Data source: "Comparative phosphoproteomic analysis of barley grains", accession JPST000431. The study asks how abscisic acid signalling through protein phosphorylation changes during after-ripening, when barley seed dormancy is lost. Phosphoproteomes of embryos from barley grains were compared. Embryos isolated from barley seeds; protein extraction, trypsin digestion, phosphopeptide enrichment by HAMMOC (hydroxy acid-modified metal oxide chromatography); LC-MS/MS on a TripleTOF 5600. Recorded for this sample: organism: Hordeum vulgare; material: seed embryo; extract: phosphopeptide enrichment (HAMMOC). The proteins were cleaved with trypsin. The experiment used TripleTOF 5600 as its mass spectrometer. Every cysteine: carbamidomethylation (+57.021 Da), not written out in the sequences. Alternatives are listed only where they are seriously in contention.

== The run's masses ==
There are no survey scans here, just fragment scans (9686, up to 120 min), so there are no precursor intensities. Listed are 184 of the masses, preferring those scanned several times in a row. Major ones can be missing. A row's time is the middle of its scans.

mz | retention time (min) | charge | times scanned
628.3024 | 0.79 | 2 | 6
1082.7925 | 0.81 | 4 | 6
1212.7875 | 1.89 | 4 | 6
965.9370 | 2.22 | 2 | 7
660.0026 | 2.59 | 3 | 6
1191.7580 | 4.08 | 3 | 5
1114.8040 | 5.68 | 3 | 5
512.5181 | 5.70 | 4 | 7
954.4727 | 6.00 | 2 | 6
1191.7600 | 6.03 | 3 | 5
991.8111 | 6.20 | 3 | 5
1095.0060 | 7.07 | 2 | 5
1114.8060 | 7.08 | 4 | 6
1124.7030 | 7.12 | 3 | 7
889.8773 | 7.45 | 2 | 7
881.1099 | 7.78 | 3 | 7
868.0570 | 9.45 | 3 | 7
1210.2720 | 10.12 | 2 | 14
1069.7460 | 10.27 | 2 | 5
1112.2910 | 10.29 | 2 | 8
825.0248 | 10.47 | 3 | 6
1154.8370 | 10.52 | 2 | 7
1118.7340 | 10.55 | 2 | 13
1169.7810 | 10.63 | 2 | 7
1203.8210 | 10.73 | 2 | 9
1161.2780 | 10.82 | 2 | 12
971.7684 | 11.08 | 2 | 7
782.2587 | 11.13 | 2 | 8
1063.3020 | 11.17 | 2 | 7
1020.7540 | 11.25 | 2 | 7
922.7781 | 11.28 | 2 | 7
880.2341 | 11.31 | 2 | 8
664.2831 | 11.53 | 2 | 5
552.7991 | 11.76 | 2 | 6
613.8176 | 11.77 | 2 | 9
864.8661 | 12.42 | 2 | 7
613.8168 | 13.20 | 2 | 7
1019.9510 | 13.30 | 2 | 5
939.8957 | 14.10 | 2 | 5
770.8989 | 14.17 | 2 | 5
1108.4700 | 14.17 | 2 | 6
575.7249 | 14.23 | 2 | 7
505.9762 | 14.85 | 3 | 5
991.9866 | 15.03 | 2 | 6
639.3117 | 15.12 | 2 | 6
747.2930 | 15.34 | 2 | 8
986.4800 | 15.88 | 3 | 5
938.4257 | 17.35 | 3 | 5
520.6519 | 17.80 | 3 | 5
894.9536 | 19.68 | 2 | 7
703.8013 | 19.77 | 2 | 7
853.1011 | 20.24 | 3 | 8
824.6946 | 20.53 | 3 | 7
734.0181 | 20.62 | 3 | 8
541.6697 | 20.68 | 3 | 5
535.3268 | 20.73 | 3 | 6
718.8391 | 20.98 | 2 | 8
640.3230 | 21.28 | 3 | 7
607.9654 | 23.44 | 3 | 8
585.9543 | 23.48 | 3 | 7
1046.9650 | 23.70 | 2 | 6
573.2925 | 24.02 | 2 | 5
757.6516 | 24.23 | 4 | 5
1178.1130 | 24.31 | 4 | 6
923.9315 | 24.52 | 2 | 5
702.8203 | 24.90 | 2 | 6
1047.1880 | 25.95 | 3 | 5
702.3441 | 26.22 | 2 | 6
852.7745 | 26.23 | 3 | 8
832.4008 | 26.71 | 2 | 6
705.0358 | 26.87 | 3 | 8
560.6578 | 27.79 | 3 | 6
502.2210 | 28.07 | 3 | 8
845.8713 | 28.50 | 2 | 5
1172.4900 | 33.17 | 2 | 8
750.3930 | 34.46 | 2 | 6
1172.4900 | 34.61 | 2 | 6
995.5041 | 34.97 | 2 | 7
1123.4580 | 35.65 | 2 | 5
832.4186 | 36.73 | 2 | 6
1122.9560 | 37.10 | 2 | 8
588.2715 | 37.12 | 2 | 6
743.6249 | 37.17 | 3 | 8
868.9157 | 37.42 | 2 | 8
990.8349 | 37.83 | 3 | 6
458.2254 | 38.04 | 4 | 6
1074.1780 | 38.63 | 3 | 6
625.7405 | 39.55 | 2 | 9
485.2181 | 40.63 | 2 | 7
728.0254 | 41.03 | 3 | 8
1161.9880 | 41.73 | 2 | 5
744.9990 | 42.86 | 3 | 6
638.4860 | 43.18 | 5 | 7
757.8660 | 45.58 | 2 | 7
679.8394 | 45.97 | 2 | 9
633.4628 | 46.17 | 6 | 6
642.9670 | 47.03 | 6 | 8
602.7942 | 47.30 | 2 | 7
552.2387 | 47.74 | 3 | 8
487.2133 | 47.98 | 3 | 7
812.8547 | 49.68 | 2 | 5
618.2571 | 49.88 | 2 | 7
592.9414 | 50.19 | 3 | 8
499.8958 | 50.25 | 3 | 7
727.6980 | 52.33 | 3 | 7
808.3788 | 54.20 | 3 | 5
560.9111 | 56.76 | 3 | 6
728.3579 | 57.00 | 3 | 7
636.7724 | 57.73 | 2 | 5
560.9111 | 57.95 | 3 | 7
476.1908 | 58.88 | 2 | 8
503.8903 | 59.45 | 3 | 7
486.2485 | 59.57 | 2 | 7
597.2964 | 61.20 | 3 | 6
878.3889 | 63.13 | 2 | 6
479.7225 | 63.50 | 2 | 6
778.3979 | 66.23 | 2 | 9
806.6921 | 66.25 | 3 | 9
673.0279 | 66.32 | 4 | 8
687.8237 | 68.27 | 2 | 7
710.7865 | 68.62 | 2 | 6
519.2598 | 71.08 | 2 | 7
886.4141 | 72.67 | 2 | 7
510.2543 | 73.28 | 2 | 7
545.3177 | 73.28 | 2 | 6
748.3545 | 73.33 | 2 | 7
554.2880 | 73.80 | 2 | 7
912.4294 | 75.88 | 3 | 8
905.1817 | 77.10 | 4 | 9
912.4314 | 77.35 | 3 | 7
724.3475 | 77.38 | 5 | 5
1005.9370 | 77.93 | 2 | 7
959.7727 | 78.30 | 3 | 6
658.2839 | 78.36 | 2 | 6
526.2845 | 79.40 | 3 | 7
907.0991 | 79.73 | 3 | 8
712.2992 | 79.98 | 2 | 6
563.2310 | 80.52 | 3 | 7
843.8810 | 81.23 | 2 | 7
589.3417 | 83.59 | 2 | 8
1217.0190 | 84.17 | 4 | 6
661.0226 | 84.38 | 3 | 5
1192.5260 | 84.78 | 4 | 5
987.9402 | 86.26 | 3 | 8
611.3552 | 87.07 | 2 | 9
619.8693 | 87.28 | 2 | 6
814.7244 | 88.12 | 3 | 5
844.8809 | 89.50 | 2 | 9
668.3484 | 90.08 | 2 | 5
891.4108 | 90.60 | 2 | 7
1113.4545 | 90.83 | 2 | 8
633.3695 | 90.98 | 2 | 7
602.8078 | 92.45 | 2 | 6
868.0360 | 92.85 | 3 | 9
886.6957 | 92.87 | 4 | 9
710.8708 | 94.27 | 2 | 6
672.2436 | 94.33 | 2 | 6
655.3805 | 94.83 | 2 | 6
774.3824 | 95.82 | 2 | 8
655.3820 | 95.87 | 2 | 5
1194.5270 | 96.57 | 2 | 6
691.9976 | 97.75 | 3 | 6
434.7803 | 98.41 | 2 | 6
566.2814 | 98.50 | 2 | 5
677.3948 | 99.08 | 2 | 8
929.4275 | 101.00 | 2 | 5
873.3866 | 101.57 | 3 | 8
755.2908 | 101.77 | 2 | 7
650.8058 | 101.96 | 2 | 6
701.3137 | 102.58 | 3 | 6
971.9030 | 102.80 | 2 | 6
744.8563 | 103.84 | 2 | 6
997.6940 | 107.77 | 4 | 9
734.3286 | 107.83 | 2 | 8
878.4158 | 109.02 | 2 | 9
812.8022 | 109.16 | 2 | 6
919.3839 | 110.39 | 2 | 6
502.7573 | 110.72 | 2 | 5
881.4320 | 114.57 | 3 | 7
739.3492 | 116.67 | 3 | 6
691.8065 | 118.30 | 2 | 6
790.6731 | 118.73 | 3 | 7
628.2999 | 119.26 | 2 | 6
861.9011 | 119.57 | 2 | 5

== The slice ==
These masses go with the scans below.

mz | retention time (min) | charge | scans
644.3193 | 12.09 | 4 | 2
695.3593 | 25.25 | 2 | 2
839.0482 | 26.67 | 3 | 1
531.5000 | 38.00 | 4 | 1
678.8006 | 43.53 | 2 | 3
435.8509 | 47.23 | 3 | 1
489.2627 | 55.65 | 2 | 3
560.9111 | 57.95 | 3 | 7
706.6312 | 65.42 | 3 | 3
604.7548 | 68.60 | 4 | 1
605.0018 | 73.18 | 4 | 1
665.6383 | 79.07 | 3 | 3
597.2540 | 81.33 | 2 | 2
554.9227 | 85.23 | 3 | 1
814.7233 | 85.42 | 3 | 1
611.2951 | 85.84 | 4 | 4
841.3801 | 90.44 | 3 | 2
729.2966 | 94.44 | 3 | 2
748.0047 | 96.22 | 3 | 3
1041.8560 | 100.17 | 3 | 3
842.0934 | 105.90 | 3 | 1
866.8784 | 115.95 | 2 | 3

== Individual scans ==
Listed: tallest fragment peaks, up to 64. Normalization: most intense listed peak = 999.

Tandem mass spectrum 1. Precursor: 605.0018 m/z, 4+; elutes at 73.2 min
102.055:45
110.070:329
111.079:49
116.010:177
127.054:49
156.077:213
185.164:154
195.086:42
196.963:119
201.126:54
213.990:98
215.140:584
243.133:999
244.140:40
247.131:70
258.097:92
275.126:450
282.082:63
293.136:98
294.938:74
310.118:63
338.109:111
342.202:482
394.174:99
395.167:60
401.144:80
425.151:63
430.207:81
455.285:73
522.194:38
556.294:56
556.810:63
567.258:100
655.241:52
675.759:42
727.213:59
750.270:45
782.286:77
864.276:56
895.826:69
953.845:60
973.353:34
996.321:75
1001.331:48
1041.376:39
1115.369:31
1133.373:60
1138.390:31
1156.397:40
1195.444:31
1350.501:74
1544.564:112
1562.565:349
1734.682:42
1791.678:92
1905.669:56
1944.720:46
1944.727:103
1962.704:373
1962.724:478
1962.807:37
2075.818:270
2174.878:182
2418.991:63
Peak assignments: immonium E at 102.06 | immonium H at 110.07 | y1 at 156.08 | internal-GH at 195.09 | a2 at 215.14 | b2 at 243.13 | y2-H2O at 275.13 | y2 at 293.14 | b3 at 342.20 | b4 at 455.29 | internal-PDGHD at 522.19 | y4 at 567.26 | y11²⁺ at 675.76 | y16²⁺ at 895.83 | y18-NH3²⁺ at 973.35 | y8 at 1041.38 | y9-H2O at 1138.39 | y9 at 1156.40 | y11 at 1350.50 | y13-H2O at 1544.56 | y13 at 1562.57 | y17 at 1905.67 | y18-H2O at 1944.72 | y18 at 1962.70 | y19 at 2075.82 | y20 at 2174.88
Putative peptide: LEVIGN[+0.9840]GGNPDGHDDEDDHHHH 75% or LEVIGNGGNPDGHDDEDDHHHH as its M+1 isotope 20%

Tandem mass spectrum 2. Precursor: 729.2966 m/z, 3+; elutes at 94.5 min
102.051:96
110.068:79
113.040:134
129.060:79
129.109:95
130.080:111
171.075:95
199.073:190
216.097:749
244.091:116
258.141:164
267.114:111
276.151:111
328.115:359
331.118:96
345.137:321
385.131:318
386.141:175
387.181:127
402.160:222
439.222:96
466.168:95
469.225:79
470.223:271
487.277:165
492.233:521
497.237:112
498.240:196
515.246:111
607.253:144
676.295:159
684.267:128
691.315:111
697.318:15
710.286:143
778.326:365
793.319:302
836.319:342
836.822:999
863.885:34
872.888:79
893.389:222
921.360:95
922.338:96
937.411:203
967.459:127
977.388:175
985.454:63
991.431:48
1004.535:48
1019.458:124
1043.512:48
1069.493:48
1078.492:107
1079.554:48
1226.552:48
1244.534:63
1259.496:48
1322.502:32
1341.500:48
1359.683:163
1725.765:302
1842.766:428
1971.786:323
Peak assignments: immonium H at 110.07 | b2-NH3 at 199.07 | b2 at 216.10 | internal-GAD at 244.09 | y2-H2O at 258.14 | y2 at 276.15 | b3-NH3 at 328.12 | b3 at 345.14 | b4-NH3 at 385.13 | y3-H2O at 387.18 | b4 at 402.16 | y4 at 492.23 | b5-H2O at 497.24 | b5 at 515.25 | y5 at 607.25 | y15²⁺ at 836.32 | y17²⁺ at 921.36 | y18-NH3²⁺ at 977.39 | y9-H3PO4 at 1019.46 | y11 at 1341.50
Putative peptide: TNEGLSGADSHEIT[+79.9663]SDSEEK 60% or TNEGLSGADSHEITS[+79.9663]DSEEK 25%

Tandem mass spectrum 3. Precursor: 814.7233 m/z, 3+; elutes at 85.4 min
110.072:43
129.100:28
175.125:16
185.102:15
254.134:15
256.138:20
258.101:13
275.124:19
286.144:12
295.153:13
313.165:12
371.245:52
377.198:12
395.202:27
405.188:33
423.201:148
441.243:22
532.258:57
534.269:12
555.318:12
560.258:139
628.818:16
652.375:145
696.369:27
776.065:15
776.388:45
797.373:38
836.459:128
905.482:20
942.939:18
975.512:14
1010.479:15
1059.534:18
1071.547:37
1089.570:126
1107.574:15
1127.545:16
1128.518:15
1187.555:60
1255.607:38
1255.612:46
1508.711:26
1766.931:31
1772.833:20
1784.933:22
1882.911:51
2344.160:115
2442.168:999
Peak assignments: immonium H at 110.07 | internal-HH at 275.12 | b3 at 286.14 | y3 at 371.25 | a4 at 395.20 | b4-H2O at 405.19 | b4 at 423.20 | y4-NH3 at 441.24 | y5 at 555.32 | b5 at 560.26 | y6 at 652.38 | b8-H2O at 797.37 | y8 at 836.46 | y9-H3PO4 at 905.48 | y20²⁺ at 1010.48 | y11-H3PO4 at 1089.57 | b12 at 1127.55 | y11 at 1187.56 | b13 at 1255.61 | b16-H3PO4 at 1508.71 | y19-H3PO4 at 1784.93 | y19 at 1882.91 | prec at 2442.17
Putative peptide: [+42.0106]-AATHHPASPTGGKPSS[+79.9663]PSPPSPVR 85% or [+42.0106]-AATHHPASPTGGKPS[+79.9663]SPSPPSPVR 5%

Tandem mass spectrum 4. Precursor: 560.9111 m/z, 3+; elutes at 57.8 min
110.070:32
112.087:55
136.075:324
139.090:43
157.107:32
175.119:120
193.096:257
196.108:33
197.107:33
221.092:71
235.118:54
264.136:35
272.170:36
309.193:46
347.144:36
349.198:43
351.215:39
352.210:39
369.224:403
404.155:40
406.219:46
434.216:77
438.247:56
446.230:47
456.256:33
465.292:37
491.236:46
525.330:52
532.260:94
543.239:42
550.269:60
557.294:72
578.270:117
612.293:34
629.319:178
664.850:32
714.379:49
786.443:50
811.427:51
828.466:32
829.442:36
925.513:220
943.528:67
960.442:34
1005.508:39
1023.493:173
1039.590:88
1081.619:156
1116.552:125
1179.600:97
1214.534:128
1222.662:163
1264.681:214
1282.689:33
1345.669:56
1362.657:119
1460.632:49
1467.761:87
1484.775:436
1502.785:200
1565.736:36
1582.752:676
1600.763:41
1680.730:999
Peak assignments: immonium H at 110.07 | immonium R-NH3 at 112.09 | immonium Y at 136.08 | y1-H2O at 157.11 | y1 at 175.12 | b2-NH3 at 197.11 | y2 at 272.17 | a3 at 349.20 | y3-H2O at 351.22 | y3 at 369.22 | a4 at 406.22 | b4 at 434.22 | y4-H3PO4 at 438.25 | b5 at 491.24 | y7-H3PO4 at 828.47 | y8-H3PO4 at 925.51 | y8 at 1023.49
Putative peptide: RGYGGS[+79.9663]PPHRS[+79.9663]PPR 99%

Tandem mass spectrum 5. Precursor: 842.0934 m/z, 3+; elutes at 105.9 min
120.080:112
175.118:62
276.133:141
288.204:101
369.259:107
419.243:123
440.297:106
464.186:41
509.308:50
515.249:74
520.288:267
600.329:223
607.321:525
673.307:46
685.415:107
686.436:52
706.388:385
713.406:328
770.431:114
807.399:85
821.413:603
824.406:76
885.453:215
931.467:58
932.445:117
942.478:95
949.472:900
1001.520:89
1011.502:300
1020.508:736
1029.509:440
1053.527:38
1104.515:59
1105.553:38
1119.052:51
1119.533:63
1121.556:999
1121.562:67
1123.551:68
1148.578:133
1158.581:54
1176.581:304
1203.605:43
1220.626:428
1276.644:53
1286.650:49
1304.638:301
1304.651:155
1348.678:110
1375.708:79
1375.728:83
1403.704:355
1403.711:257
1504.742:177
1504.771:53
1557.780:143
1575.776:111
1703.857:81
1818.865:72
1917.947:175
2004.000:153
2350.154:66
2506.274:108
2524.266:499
Peak assignments: b2-NH3²⁺ at 120.08 | y1 at 175.12 | internal-FQ at 276.13 | y2 at 288.20 | b3 at 369.26 | y3 at 419.24 | b4 at 440.30 | y4 at 520.29 | b5 at 600.33 | y5 at 607.32 | a6 at 685.42 | y6 at 706.39 | b6 at 713.41 | b7 at 770.43 | y7 at 821.41 | b8 at 885.45 | y8-H2O at 931.47 | y8-NH3 at 932.45 | b9 at 942.48 | y8 at 949.47 | a10 at 1001.52 | b10-H2O at 1011.50 | y9 at 1020.51 | b10 at 1029.51 | b20²⁺ at 1053.53 | y10-NH3 at 1104.52 | b21²⁺ at 1119.05 | y10 at 1121.56 | a11 at 1148.58 | b11-H2O at 1158.58 | b11 at 1176.58 | y11-NH3 at 1203.61 | y11 at 1220.63 | a12 at 1276.64 | b12-H2O at 1286.65 | b12 at 1304.64 | y12 at 1348.68 | a13 at 1375.71 | b13 at 1403.71 | b14 at 1504.77 | b15-H2O at 1557.78 | b15 at 1575.78 | b16 at 1703.86 | b17 at 1818.87 | b18 at 1917.95 | b22 at 2350.15 | prec at 2524.27
Putative peptide: RVIACIGDGSFQVTAQDVSTMLR 85% or RVIACIGDGSFQVTAQDVSTMIR 10%

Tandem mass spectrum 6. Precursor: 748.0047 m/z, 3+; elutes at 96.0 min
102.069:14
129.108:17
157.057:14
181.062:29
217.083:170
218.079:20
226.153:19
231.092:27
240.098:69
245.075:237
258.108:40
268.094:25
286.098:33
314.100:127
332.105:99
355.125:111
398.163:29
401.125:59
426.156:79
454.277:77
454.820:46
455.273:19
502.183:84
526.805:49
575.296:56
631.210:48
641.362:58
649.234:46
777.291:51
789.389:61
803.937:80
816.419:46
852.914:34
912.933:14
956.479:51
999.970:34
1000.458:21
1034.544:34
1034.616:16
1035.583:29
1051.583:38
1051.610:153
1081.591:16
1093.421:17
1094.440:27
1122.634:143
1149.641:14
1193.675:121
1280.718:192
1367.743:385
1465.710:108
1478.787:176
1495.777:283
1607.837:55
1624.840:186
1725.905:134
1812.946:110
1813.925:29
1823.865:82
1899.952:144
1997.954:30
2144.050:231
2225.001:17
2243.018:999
Peak assignments: a2 at 217.08 | internal-EQ-H2O at 240.10 | b2 at 245.08 | internal-EQ at 258.11 | b3-H2O at 314.10 | b3 at 332.11 | b4-H2O at 401.13 | y4-H3PO4 at 454.28 | b5-H2O at 502.18 | y10²⁺ at 575.30 | b6-H2O at 631.21 | b6 at 649.23 | b7 at 777.29 | y16-H2O²⁺ at 852.91 | y10-H3PO4 at 1051.61 | b11 at 1093.42 | y11-H3PO4 at 1122.63 | y12-H3PO4 at 1193.68 | y13-H3PO4 at 1280.72 | y14-H3PO4 at 1367.74 | y14 at 1465.71 | y15-H3PO4 at 1495.78 | y16-H3PO4 at 1624.84 | y17-H3PO4 at 1725.91 | y18-H3PO4 at 1812.95 | y17 at 1823.87 | y19-H3PO4 at 1899.95 | y19 at 1997.95
Putative peptide: DESSTEQSSAAPTGSVRPLS[+79.9663]R 90% or DESSTEQSSAAPTGS[+79.9663]VRPLSR 5%

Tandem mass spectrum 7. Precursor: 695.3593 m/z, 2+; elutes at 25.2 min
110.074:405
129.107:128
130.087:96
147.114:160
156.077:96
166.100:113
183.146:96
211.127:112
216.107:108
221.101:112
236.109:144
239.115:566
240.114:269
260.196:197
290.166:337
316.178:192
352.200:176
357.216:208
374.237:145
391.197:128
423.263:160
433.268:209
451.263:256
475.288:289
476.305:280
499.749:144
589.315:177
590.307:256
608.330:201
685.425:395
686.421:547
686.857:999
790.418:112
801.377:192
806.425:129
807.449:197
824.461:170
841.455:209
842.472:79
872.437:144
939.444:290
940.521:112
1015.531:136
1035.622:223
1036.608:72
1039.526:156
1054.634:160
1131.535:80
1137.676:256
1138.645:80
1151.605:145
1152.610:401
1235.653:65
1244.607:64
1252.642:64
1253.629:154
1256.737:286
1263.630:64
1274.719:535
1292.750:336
Peak assignments: immonium H at 110.07 | y1-NH3 at 130.09 | y1 at 147.11 | b2-H2O at 221.10 | b2 at 239.12 | y2 at 260.20 | b3 at 352.20 | y3-NH3 at 357.22 | y3 at 374.24 | b4 at 451.26 | y4 at 475.29 | b9-H2O²⁺ at 499.75 | y6 at 685.43 | prec-NH3²⁺ at 686.86 | y8 at 939.44 | y10 at 1151.61 | y11-NH3 at 1235.65 | y11 at 1252.64
Putative peptide: HTLVSS[+79.9663]PLTNLK 60% or HTLVS[+79.9663]SPLTNLK 40%

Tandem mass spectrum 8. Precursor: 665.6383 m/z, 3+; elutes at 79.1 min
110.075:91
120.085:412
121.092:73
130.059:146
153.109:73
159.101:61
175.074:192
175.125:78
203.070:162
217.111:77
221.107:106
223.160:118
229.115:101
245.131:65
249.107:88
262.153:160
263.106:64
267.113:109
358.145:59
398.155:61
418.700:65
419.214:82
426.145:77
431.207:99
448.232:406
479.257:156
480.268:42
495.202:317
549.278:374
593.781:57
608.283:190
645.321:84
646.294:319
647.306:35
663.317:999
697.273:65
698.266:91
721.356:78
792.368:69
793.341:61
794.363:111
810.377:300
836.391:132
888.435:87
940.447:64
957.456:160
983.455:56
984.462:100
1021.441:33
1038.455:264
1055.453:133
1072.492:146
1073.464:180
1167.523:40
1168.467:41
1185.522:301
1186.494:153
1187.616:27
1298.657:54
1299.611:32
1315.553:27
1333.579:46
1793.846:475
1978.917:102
Peak assignments: a2 at 175.07 | b2 at 203.07 | y2 at 262.15 | internal-DF at 263.11 | internal-PME at 358.15 | y3-NH3 at 431.21 | y3 at 448.23 | internal-PMEH at 495.20 | y4 at 549.28 | y5-H2O at 645.32 | y5-NH3 at 646.29 | y5 at 663.32 | b6 at 697.27 | y6-H2O at 792.37 | y6 at 810.38 | y15²⁺ at 940.45 | y7 at 957.46 | b9 at 1038.46 | y8-NH3 at 1055.45 | y8 at 1072.49 | b10-H2O at 1167.52 | b10 at 1185.52 | y10 at 1298.66
Putative peptide: DSPMEHILDFFNTWSR 99%

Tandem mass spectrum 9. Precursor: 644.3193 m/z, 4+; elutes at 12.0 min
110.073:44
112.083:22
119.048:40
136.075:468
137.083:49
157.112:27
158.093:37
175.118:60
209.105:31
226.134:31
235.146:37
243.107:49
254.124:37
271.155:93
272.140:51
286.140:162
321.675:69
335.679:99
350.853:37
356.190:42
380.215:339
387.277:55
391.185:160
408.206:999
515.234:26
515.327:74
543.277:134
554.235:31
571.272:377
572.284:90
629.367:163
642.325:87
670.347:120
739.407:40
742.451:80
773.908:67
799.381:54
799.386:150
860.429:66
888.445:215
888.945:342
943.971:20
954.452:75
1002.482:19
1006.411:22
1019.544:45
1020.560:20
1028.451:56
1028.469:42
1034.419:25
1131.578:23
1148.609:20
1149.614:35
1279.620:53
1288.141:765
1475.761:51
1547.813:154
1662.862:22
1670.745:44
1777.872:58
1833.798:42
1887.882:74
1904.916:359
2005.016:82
Peak assignments: immonium H at 110.07 | immonium Y at 136.08 | y1-NH3 at 158.09 | y1 at 175.12 | internal-NQ at 243.11 | b2-NH3 at 254.12 | b2 at 271.16 | b4²⁺ at 286.14 | b5²⁺ at 335.68 | internal-INQ at 356.19 | a3 at 380.22 | y3 at 387.28 | b3-NH3 at 391.19 | b3 at 408.21 | y4 at 515.33 | a4 at 543.28 | b4 at 571.27 | y5 at 629.37 | b5 at 670.35 | y6 at 742.45 | y13²⁺ at 773.91 | b6 at 799.39 | y16²⁺ at 888.45 | y16²⁺ isotope at 888.95 | y17-H2O²⁺ at 943.97 | y18²⁺ at 1002.48 | y8 at 1019.54 | b9 at 1028.45 | y9-NH3 at 1131.58 | y9 at 1148.61 | y12 at 1475.76 | y17-NH3 at 1887.88 | y17 at 1904.92
Putative peptide: RNHYVEGGDAGNRENYINQLVR 99%

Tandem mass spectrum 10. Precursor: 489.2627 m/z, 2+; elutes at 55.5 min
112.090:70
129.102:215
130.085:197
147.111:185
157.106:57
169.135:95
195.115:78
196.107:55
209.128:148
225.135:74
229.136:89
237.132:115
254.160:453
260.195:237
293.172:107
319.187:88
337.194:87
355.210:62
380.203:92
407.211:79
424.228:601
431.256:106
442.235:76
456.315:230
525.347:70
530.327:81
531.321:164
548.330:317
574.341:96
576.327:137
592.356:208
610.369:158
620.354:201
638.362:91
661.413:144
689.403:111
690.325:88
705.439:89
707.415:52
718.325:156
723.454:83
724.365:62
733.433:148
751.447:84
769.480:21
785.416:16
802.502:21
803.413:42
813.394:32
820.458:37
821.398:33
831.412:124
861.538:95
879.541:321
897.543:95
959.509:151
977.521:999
Peak assignments: y1-H2O at 129.10 | y1-NH3 at 130.09 | y1 at 147.11 | b2-NH3 at 237.13 | b2 at 254.16 | y2 at 260.20 | b3-H2O at 337.19 | b3 at 355.21 | b7-H2O²⁺ at 407.21 | b4-H3PO4 at 424.23 | y4 at 456.32 | y5-H3PO4 at 525.35 | b6-H3PO4 at 620.35 | b6 at 718.33 | y6 at 724.37 | b7-H3PO4 at 733.43 | y7-H2O at 803.41 | b7-H2O at 813.39 | b7 at 831.41
Putative peptide: RPTS[+79.9663]PVLK 98%

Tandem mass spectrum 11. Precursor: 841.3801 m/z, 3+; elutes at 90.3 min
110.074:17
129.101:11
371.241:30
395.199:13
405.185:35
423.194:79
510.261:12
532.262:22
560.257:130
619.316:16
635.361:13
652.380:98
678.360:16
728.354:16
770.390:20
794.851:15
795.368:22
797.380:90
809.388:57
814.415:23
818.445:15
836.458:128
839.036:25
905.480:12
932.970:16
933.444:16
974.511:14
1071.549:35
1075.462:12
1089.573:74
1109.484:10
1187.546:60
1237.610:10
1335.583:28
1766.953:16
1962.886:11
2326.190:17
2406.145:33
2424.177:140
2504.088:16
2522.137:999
Compared with scan 3, this peptide measures about 79.97 Da heavier. The peaks in common include scan 3's b4, b5, y3, y6, y8 and y11. Shifted by that mass: scan 3's b13 to 1335.58, y19 to 1962.89.
Peak assignments: y3 at 371.24 | b4-H2O at 405.19 | b4 at 423.19 | a5 at 532.26 | b5 at 560.26 | b13-H3PO4²⁺ at 619.32 | y6-NH3 at 635.36 | y6 at 652.38 | b7 at 728.35 | b16-H3PO4²⁺ at 794.85 | b8-H3PO4 at 797.38 | y8-H2O at 818.45 | y8 at 836.46 | y9-H3PO4 at 905.48 | y19-H3PO4²⁺ at 932.97 | y11-H3PO4 at 1089.57 | y11 at 1187.55 | b13-H3PO4 at 1237.61 | b13 at 1335.58 | y19 at 1962.89 | prec at 2522.14
Putative peptide: [+42.0106]-AATHHPAS[+79.9663]PTGGKPSS[+79.9663]PSPPSPVR 85%

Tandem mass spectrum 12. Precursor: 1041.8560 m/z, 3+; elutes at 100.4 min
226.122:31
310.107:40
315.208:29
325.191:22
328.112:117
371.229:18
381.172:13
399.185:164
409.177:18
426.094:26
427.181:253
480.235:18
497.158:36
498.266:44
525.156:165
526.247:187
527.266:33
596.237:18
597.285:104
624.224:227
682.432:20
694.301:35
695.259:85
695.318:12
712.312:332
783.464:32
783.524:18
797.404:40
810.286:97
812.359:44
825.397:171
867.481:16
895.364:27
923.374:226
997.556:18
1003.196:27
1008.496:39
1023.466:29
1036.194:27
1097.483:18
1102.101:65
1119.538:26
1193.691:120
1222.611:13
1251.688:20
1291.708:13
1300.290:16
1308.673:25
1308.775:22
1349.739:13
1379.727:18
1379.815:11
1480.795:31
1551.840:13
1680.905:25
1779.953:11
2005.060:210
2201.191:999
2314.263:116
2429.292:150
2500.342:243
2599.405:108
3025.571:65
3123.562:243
Peak assignments: y3 at 315.21 | b3-H3PO4 at 328.11 | b3 at 426.09 | b4-H3PO4 at 427.18 | b4 at 525.16 | b5-H3PO4 at 526.25 | b6-H3PO4 at 597.29 | b5 at 624.22 | y7 at 682.43 | b6 at 695.26 | b7-H3PO4 at 712.31 | y8 at 783.46 | b7 at 810.29 | b8-H3PO4 at 825.40 | b8 at 923.37 | y10 at 997.56 | prec-NH3³⁺ at 1036.19 | y12 at 1193.69 | y13-NH3 at 1291.71 | y27²⁺ at 1349.74 | y14 at 1379.73 | y15 at 1480.80 | y16 at 1551.84 | y17 at 1680.91 | y18 at 1779.95 | y20 at 2005.06 | y22 at 2201.19 | y23 at 2314.26 | y24 at 2429.29 | y25 at 2500.34 | y26 at 2599.41 | prec at 3123.56
Putative peptide: [+42.0106]-S[+79.9663]TDVVADIPVPQVEATADPVVDTPAAKPAK 75% or [+42.0106]-ST[+79.9663]DVVADIPVPQVEATADPVVDTPAAKPAK 25%

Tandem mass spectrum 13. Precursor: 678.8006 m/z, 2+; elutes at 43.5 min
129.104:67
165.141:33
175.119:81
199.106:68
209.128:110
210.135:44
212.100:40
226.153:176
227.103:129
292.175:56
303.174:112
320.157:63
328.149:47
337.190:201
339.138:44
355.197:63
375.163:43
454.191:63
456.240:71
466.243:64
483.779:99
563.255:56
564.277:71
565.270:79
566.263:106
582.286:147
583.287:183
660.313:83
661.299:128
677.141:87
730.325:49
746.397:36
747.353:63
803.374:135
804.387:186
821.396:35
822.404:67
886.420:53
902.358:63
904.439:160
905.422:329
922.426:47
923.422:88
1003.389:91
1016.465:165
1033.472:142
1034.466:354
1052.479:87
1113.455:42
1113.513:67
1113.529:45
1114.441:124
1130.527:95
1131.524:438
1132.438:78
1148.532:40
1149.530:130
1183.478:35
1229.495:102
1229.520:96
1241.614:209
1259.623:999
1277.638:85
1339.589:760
Peak assignments: y1 at 175.12 | b2-NH3 at 209.13 | b2 at 226.15 | y2 at 303.17 | internal-PET at 328.15 | b3-H2O at 337.19 | b3 at 355.20 | internal-PNY at 375.16 | b4 at 456.24 | y3 at 466.24 | y4-NH3 at 563.26 | b6-H3PO4 at 582.29 | y5-NH3 at 660.31 | y7-H3PO4 at 803.37 | y8-H3PO4 at 904.44 | y9-H3PO4 at 1033.47 | y9-H2O at 1113.46 | y9-NH3 at 1114.44 | y10-H3PO4 at 1130.53
Putative peptide: KPETGS[+79.9663]PNYQR 95%

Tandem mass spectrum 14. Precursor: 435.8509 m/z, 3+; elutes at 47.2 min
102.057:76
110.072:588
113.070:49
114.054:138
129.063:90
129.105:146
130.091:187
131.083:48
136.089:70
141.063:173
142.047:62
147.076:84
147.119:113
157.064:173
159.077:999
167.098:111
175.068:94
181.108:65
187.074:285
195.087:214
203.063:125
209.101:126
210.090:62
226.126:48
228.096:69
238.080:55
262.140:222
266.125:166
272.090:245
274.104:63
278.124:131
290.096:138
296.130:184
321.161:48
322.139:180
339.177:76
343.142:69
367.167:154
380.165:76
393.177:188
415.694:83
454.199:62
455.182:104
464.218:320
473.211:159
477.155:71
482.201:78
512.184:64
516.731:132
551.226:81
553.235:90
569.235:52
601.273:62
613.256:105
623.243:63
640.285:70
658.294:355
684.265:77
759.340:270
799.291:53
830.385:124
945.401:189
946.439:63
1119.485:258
Peak assignments: immonium H at 110.07 | a2 at 159.08 | internal-HA-CO at 181.11 | b2 at 187.07 | internal-GH at 195.09 | internal-HA at 209.10 | y2 at 262.14 | internal-GHA at 266.13 | internal-SSD-H2O at 272.09 | b3 at 274.10 | internal-SSD at 290.10 | y3 at 393.18 | y8²⁺ at 415.69 | y4 at 464.22 | y9²⁺ at 473.21 | y10²⁺ at 516.73 | y11-H2O²⁺ at 551.23 | y5 at 601.27 | y6-H2O at 640.29 | y6 at 658.29 | y7 at 759.34 | y8 at 830.39 | y9 at 945.40 | y11 at 1119.49
Putative peptide: DASSDATGHAMDK 99%

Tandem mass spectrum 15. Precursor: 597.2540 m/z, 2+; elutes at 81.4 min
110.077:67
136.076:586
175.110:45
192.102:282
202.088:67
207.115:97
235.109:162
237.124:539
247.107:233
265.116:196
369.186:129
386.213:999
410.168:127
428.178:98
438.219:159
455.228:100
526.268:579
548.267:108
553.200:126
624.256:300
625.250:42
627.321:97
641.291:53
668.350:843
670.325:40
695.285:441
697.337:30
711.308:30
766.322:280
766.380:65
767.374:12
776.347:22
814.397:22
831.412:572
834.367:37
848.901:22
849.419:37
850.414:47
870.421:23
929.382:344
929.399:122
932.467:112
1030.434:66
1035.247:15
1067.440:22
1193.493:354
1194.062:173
Peak assignments: immonium Y at 136.08 | internal-YA at 235.11 | a2 at 237.12 | b2-H2O at 247.11 | b2 at 265.12 | y4-NH3 at 369.19 | y4 at 386.21 | b3-H2O at 410.17 | b3 at 428.18 | y5-H3PO4 at 455.23 | y6-H3PO4 at 526.27 | prec-H3PO4²⁺ at 548.27 | y6 at 624.26 | b6 at 641.29 | y8-H3PO4 at 668.35 | y7 at 695.29 | y8 at 766.32 | y9-H3PO4 at 831.41 | y9 at 929.38 | y10-H3PO4 at 932.47 | y10 at 1030.43 | prec at 1193.49
Putative peptide: YTYAAAS[+79.9663]PGGR 99%

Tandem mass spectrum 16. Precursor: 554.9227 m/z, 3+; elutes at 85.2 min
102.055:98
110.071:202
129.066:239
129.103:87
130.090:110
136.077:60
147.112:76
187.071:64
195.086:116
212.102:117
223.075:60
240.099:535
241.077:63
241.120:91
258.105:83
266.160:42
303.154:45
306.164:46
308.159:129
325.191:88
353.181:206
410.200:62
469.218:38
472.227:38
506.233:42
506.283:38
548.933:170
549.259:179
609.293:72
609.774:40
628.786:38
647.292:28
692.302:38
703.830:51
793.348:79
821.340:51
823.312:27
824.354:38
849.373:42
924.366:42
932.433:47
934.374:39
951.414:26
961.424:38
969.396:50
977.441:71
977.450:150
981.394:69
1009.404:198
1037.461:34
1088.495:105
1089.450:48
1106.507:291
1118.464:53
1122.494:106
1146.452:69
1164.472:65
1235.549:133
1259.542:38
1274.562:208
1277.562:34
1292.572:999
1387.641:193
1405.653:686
Peak assignments: a1 at 102.06 | immonium H at 110.07 | y1-H2O at 129.10 | immonium Y at 136.08 | y1 at 147.11 | internal-GE at 187.07 | internal-GH at 195.09 | b2-H2O at 240.10 | b2 at 258.11 | y2-H2O at 266.16 | b3-H2O at 353.18 | b4-H2O at 410.20 | y12³⁺ at 469.22 | y4 at 472.23 | internal-EGYR at 506.23 | y10-NH3²⁺ at 609.77 | y8 at 977.45 | y9-H2O at 1088.50 | y9 at 1106.51 | y10 at 1235.55 | y11-H2O at 1274.56 | y11 at 1292.57 | y12-H2O at 1387.64 | y12 at 1405.65
Putative peptide: EQLGEEGYREMGHK 99%

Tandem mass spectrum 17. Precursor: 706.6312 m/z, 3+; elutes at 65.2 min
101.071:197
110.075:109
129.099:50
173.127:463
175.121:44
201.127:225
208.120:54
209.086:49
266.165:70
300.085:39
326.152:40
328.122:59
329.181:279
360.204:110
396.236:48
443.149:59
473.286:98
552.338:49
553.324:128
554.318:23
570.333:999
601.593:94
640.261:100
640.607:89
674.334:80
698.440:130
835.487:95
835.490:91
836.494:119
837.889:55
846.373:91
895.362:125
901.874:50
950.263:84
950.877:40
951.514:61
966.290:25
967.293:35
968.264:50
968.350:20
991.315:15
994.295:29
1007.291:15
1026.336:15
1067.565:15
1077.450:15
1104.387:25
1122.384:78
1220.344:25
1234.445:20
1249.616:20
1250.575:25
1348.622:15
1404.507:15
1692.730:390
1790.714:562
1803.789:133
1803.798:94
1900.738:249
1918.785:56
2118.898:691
Peak assignments: immonium Q at 101.07 | a2 at 173.13 | y1 at 175.12 | b2 at 201.13 | b3 at 329.18 | y3 at 360.20 | y4 at 473.29 | y5-NH3 at 553.32 | y5 at 570.33 | y6 at 698.44 | y7 at 835.49 | y15-H3PO4²⁺ at 846.37 | y15²⁺ at 895.36 | y16-NH3²⁺ at 950.88 | y11-H3PO4 at 1249.62 | y16-NH3 at 1900.74
Putative peptide: TVQPDDDS[+79.9663]DDDHKPLGQR 90%

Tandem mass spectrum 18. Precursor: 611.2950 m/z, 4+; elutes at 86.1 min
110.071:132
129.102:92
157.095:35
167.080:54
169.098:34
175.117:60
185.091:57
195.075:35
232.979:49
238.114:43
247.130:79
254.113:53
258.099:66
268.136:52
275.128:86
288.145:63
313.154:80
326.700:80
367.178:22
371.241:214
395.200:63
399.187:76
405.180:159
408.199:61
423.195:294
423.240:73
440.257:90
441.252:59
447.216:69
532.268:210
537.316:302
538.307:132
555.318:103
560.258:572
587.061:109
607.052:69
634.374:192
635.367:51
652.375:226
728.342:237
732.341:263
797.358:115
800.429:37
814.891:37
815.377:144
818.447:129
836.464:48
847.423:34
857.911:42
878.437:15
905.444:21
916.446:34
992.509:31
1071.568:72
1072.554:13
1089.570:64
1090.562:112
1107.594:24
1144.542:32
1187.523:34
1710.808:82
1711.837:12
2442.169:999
Same neutral mass as scan 3, in a different charge state. A modification may sit on another residue here, which would move the fragments between the two sites. Shared peaks include that scan's b4, b5 and y3.
Peak assignments: immonium H at 110.07 | a2 at 157.10 | b2-H2O at 167.08 | internal-PA at 169.10 | y1 at 175.12 | b2 at 185.09 | y3 at 371.24 | a4 at 395.20 | b8-H2O²⁺ at 399.19 | b8²⁺ at 408.20 | b4 at 423.20 | y4-H3PO4 at 440.26 | y5-H3PO4 at 537.32 | b5 at 560.26 | y6-H3PO4 at 634.37 | b7 at 728.34 | y6 at 732.34 | b8-H2O at 797.36 | b8 at 815.38 | y8-H3PO4 at 818.45 | y17²⁺ at 857.91 | y8 at 916.45 | y10-H3PO4 at 992.51 | y11-H3PO4 at 1089.57 | y11 at 1187.52 | b18 at 1710.81
Putative peptide: [+42.0106]-AATHHPASPTGGKPSSPSPPS[+79.9663]PVR 85% or [+42.0106]-AATHHPASPTGGKPSS[+79.9663]PSPPSPVR 5% or [+42.0106]-AATHHPASPTGGKPSSPS[+79.9663]PPSPVR 5%

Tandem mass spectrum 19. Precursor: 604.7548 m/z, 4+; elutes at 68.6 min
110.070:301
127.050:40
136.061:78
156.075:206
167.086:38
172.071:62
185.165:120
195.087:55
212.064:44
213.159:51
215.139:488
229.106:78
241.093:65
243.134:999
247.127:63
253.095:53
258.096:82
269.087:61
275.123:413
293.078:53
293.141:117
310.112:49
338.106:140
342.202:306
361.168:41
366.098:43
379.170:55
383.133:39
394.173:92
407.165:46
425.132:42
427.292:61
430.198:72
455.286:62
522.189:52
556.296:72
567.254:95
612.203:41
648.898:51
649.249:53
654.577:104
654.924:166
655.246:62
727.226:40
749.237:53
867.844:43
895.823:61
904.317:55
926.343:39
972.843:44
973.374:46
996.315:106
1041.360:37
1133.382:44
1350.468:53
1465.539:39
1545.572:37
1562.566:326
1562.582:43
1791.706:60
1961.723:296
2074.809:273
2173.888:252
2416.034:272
Peak assignments: immonium H at 110.07 | y1 at 156.08 | internal-GN at 172.07 | internal-VI-CO at 185.17 | internal-GH at 195.09 | internal-VI at 213.16 | a2 at 215.14 | b2 at 243.13 | internal-HD at 253.10 | y2-H2O at 275.12 | y2 at 293.14 | internal-DGH at 310.11 | b3 at 342.20 | internal-PDGH at 407.17 | a4 at 427.29 | y3 at 430.20 | b4 at 455.29 | y4 at 567.25 | y18³⁺ at 654.58 | y16²⁺ at 895.82 | y7 at 926.34 | y18-NH3²⁺ at 972.84 | y8 at 1041.36 | y11 at 1350.47 | y12 at 1465.54 | y13 at 1562.57 | y18 at 1961.72 | y19 at 2074.81 | y20 at 2173.89
Putative peptide: LEVIGNGGNPDGHDDEDDHHHH 99%

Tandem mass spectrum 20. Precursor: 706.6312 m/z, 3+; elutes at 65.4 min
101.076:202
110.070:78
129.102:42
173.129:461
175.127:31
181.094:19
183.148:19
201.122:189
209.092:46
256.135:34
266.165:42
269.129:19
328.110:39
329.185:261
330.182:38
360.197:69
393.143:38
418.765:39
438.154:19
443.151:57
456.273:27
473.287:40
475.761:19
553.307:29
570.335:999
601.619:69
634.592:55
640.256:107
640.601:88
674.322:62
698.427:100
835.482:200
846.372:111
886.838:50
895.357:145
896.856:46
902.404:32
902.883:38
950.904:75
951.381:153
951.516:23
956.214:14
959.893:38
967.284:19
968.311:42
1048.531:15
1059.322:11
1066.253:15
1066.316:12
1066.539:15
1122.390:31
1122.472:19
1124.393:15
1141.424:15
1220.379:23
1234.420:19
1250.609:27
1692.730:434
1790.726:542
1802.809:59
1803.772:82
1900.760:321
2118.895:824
The same precursor as scan 17 and at about the same time. The peaks in common include that scan's b2, b3, y3, y4, y5, y6, y7 and y15²⁺.
Peak assignments: immonium H at 110.07 | a2 at 173.13 | b2 at 201.12 | b3 at 329.19 | y3 at 360.20 | y4 at 473.29 | y8²⁺ at 475.76 | y5-NH3 at 553.31 | y5 at 570.34 | y6 at 698.43 | y7 at 835.48 | y15-H3PO4²⁺ at 846.37 | y15-NH3²⁺ at 886.84 | y15²⁺ at 895.36 | y9-NH3 at 1048.53 | y16-NH3 at 1900.76
Putative peptide: TVQPDDDS[+79.9663]DDDHKPLGQR 90%

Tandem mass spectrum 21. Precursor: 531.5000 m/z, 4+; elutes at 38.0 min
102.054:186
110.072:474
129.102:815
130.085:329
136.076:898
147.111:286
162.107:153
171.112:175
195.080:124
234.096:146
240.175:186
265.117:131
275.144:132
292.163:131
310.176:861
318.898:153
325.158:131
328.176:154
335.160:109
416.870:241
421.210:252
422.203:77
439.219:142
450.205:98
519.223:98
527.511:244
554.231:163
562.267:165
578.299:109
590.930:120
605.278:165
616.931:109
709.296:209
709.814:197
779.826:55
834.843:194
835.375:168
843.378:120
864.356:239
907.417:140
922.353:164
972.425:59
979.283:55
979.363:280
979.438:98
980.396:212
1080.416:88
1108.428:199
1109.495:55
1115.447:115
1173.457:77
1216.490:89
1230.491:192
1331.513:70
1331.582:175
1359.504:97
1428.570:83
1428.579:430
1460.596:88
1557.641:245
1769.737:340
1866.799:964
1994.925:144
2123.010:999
Peak assignments: immonium E at 102.05 | immonium H at 110.07 | b2²⁺ at 129.10 | y1-NH3 at 130.09 | immonium Y at 136.08 | y1 at 147.11 | b2-NH3 at 240.18 | y2 at 310.18 | internal-GGGR at 328.18 | y3-H2O at 421.21 | y3 at 439.22 | b16³⁺ at 562.27 | b17³⁺ at 605.28 | y12²⁺ at 709.30 | y15²⁺ at 834.84 | b17²⁺ at 907.42 | y16 at 1769.74 | y17 at 1866.80
Putative peptide: KKPTGGHGGGRYEEDDEYK 90%

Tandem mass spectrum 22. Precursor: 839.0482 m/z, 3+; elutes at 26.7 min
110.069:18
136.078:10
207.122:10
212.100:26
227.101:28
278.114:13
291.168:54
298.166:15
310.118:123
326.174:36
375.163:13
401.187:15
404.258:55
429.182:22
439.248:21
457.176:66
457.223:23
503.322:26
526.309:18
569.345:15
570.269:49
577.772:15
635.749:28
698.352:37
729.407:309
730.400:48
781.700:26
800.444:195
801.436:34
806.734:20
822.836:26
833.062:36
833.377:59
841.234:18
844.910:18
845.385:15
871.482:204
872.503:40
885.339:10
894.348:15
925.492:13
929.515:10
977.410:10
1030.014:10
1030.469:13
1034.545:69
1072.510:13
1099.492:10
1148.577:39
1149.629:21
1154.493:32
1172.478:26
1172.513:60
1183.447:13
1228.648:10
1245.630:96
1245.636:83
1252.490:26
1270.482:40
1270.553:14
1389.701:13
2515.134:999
Peak assignments: immonium H at 110.07 | immonium Y at 136.08 | internal-PN at 212.10 | internal-PE at 227.10 | internal-NY at 278.11 | y3 at 291.17 | b3 at 310.12 | internal-PNY at 375.16 | y4 at 404.26 | a4 at 429.18 | b4 at 457.18 | y5 at 503.32 | internal-HFLK at 526.31 | b5 at 570.27 | b11²⁺ at 635.75 | b6 at 698.35 | y7 at 729.41 | y8 at 800.44 | b14²⁺ at 822.84 | prec-H2O³⁺ at 833.06 | prec-NH3³⁺ at 833.38 | y9 at 871.48 | b16-NH3²⁺ at 885.34 | y10 at 1034.55 | y11 at 1148.58 | b11-H3PO4 at 1172.51 | b10 at 1183.45 | y12 at 1245.64 | b11-H2O at 1252.49 | b11 at 1270.48 | y14 at 1389.70
Putative peptide: DGHFLKTS[+79.9663]CGSPNYAAPEVISGK 55% or DGHFLKT[+79.9663]SCGSPNYAAPEVISGK 40%

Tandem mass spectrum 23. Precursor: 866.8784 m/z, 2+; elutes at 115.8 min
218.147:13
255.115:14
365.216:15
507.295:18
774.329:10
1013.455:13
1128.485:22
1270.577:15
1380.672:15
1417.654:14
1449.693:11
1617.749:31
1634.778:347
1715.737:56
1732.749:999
Peak assignments: y2 at 218.15 | y3 at 365.22 | y5 at 507.30 | y14²⁺ at 774.33 | b10-H3PO4 at 1013.46 | b11-H3PO4 at 1128.49 | b13-H3PO4 at 1270.58 | y13 at 1380.67 | b14-H3PO4 at 1417.65 | y14-H3PO4 at 1449.69 | prec at 1732.75
Putative peptide: NAS[+79.9663]ATSLRDDDAAFAK 80% or NASATS[+79.9663]LRDDDAAFAK 5%

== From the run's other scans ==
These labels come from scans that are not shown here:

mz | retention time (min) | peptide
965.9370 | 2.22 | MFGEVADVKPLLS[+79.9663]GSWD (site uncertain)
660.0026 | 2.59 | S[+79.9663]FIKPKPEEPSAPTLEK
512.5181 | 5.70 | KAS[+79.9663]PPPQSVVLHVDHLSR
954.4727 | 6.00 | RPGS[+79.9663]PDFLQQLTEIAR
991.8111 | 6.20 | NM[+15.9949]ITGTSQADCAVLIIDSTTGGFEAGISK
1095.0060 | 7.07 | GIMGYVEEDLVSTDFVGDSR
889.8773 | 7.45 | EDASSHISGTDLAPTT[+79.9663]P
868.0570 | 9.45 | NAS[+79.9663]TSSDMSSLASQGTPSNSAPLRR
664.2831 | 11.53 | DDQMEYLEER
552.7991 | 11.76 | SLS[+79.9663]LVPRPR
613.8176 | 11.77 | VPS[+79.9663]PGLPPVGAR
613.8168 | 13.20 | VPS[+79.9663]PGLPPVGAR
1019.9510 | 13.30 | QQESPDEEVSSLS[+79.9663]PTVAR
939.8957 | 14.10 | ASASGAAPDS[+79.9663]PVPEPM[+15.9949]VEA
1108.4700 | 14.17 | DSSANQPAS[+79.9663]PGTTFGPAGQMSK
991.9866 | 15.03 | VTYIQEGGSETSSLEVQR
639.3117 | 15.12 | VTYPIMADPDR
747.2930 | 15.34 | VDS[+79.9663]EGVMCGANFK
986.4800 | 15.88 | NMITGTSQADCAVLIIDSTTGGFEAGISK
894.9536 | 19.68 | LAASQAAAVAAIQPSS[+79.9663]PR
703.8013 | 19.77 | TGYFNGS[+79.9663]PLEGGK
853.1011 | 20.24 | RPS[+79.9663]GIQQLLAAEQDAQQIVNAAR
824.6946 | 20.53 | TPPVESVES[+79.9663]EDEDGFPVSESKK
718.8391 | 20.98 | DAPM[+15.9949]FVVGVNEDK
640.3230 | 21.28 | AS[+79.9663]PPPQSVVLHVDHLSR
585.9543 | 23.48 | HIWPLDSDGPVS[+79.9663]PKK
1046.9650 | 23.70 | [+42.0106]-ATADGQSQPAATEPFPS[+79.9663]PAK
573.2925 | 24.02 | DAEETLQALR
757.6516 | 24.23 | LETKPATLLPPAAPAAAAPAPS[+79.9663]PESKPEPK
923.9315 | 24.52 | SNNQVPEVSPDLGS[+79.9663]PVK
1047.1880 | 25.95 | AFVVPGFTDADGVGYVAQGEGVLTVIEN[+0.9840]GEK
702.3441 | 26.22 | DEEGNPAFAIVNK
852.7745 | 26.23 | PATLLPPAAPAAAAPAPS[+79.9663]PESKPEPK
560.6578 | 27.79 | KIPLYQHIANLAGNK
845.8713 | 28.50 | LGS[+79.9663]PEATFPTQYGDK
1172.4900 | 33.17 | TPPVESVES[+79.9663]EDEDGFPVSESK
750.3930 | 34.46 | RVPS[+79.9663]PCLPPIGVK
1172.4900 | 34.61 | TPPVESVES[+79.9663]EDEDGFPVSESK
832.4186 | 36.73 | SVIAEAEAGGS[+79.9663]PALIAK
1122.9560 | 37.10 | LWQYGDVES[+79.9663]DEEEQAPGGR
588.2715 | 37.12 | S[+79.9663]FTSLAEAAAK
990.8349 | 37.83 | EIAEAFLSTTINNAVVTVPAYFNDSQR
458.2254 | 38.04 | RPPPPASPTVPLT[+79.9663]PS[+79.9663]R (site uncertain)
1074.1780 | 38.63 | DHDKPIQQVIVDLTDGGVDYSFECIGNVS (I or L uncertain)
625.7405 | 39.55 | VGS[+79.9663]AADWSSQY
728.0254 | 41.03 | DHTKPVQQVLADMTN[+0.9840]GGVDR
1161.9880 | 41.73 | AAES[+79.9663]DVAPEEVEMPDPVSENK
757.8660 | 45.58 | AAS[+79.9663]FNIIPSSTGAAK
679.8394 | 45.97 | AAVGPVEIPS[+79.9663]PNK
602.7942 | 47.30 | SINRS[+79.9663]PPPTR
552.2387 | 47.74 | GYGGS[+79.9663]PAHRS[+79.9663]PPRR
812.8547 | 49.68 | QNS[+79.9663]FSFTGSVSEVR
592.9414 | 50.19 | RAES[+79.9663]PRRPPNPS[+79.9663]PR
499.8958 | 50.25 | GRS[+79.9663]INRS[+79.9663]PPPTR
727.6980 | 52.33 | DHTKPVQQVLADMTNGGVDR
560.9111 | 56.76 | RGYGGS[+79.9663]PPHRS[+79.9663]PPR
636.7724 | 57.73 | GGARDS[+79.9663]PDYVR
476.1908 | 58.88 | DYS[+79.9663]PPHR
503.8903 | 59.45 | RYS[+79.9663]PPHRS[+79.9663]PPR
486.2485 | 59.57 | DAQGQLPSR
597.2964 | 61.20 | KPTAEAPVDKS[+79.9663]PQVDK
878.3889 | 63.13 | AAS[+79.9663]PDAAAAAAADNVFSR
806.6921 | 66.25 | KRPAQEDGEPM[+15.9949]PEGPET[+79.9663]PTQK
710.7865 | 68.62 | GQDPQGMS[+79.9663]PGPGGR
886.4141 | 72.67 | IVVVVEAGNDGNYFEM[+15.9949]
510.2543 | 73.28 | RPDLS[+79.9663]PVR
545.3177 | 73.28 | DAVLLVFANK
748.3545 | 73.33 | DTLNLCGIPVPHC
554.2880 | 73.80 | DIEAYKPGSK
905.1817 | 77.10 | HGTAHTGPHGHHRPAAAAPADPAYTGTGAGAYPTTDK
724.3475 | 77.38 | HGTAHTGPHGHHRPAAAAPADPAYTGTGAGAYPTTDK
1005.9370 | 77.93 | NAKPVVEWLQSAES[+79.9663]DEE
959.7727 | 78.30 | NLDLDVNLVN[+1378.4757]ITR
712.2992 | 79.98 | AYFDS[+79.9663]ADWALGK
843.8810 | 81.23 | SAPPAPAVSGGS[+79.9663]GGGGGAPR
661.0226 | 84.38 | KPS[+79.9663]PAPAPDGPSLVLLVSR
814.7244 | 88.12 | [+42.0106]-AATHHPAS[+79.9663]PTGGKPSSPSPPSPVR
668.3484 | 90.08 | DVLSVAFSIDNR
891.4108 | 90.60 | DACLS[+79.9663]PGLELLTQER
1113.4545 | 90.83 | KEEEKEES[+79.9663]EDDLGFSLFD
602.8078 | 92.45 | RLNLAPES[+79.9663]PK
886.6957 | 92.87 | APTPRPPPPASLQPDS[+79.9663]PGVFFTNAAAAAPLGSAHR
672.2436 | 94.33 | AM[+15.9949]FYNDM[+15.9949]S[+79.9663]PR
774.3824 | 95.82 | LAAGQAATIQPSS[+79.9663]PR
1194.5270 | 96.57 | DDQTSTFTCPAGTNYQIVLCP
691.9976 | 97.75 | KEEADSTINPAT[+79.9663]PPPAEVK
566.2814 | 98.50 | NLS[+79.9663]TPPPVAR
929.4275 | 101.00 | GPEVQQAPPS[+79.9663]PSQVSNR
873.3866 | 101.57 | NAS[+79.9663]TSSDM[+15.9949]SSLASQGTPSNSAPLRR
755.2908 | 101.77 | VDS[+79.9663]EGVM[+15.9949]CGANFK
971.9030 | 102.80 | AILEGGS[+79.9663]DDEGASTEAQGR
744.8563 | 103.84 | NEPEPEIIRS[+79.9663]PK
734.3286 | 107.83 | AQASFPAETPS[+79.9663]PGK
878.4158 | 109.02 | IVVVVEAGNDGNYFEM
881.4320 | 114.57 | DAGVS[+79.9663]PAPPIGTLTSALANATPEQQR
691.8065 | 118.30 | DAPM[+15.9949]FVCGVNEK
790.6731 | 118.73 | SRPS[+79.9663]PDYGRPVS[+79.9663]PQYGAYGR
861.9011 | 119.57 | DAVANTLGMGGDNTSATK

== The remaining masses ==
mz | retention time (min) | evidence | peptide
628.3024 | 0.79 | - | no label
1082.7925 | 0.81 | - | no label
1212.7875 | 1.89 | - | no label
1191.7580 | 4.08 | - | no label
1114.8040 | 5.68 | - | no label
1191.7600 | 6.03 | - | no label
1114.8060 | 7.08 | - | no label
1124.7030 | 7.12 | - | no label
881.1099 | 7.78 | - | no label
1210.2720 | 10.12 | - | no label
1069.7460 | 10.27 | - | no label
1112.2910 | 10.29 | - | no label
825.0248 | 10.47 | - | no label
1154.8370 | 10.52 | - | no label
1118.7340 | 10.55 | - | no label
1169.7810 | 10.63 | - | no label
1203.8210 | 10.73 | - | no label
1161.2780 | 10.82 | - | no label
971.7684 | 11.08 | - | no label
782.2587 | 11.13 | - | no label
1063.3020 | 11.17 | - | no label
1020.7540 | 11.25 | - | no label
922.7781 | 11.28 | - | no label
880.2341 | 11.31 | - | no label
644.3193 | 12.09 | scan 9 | RNHYVEGGDAGNRENYINQLVR
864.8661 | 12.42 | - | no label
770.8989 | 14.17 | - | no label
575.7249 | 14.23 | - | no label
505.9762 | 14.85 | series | probably an ethoxylated polymer, one of a series with steps of C2H4O
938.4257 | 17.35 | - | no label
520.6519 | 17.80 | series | probably an ethoxylated polymer, one of a series with steps of C2H4O
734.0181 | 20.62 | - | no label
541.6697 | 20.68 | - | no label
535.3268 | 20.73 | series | probably an ethoxylated polymer, one of a series with steps of C2H4O
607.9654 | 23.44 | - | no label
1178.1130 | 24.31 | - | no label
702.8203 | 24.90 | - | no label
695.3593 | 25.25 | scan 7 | HTLVSS[+79.9663]PLTNLK (site uncertain)
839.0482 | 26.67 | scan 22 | DGHFLKTS[+79.9663]CGSPNYAAPEVISGK (site uncertain)
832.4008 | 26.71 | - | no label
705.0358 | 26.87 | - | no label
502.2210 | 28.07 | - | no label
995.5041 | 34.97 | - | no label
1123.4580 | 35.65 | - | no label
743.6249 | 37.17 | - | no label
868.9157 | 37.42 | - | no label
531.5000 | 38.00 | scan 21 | KKPTGGHGGGRYEEDDEYK
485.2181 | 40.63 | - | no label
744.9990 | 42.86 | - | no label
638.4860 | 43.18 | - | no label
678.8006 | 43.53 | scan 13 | KPETGS[+79.9663]PNYQR
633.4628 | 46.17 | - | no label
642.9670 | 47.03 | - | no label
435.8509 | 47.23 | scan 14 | DASSDATGHAMDK
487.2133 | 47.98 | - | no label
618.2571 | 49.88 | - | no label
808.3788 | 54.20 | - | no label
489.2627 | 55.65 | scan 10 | RPTS[+79.9663]PVLK
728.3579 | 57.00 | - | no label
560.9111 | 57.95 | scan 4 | RGYGGS[+79.9663]PPHRS[+79.9663]PPR
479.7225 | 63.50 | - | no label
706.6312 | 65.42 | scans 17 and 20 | TVQPDDDS[+79.9663]DDDHKPLGQR
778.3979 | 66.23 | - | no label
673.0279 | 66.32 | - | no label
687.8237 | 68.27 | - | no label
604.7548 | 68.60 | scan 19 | LEVIGNGGNPDGHDDEDDHHHH
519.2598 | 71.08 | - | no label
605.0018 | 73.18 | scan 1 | LEVIGN[+0.9840]GGNPDGHDDEDDHHHH (uncertain)
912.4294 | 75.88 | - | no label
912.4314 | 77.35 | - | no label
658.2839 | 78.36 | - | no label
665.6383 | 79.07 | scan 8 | DSPMEHILDFFNTWSR
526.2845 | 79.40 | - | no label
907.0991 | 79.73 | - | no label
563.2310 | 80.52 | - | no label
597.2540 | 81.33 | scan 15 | YTYAAAS[+79.9663]PGGR
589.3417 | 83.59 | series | probably an ethoxylated polymer, one of a series with steps of C2H4O
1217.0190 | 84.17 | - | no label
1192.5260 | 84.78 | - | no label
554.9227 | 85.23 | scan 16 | EQLGEEGYREMGHK
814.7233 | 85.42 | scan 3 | [+42.0106]-AATHHPASPTGGKPSS[+79.9663]PSPPSPVR (site uncertain)
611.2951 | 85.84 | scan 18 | [+42.0106]-AATHHPASPTGGKPSSPSPPS[+79.9663]PVR (site uncertain)
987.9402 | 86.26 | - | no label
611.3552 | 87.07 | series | probably an ethoxylated polymer, one of a series with steps of C2H4O
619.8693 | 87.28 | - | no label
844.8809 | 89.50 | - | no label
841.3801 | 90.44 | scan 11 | [+42.0106]-AATHHPAS[+79.9663]PTGGKPSS[+79.9663]PSPPSPVR
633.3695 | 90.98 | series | probably an ethoxylated polymer, one of a series with steps of C2H4O
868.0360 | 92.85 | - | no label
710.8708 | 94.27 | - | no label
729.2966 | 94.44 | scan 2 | TNEGLSGADSHEIT[+79.9663]SDSEEK (site uncertain)
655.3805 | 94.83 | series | probably an ethoxylated polymer, one of a series with steps of C2H4O
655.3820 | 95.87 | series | probably an ethoxylated polymer, one of a series with steps of C2H4O
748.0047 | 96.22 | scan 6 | DESSTEQSSAAPTGSVRPLS[+79.9663]R (site uncertain)
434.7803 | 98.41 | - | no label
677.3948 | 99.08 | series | probably an ethoxylated polymer, one of a series with steps of C2H4O
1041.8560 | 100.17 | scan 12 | [+42.0106]-S[+79.9663]TDVVADIPVPQVEATADPVVDTPAAKPAK (site uncertain)
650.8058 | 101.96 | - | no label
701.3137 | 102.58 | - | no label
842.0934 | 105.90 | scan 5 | RVIACIGDGSFQVTAQDVSTMLR
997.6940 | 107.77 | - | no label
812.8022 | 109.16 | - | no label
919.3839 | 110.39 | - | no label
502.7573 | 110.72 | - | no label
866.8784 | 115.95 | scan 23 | NAS[+79.9663]ATSLRDDDAAFAK (site uncertain)
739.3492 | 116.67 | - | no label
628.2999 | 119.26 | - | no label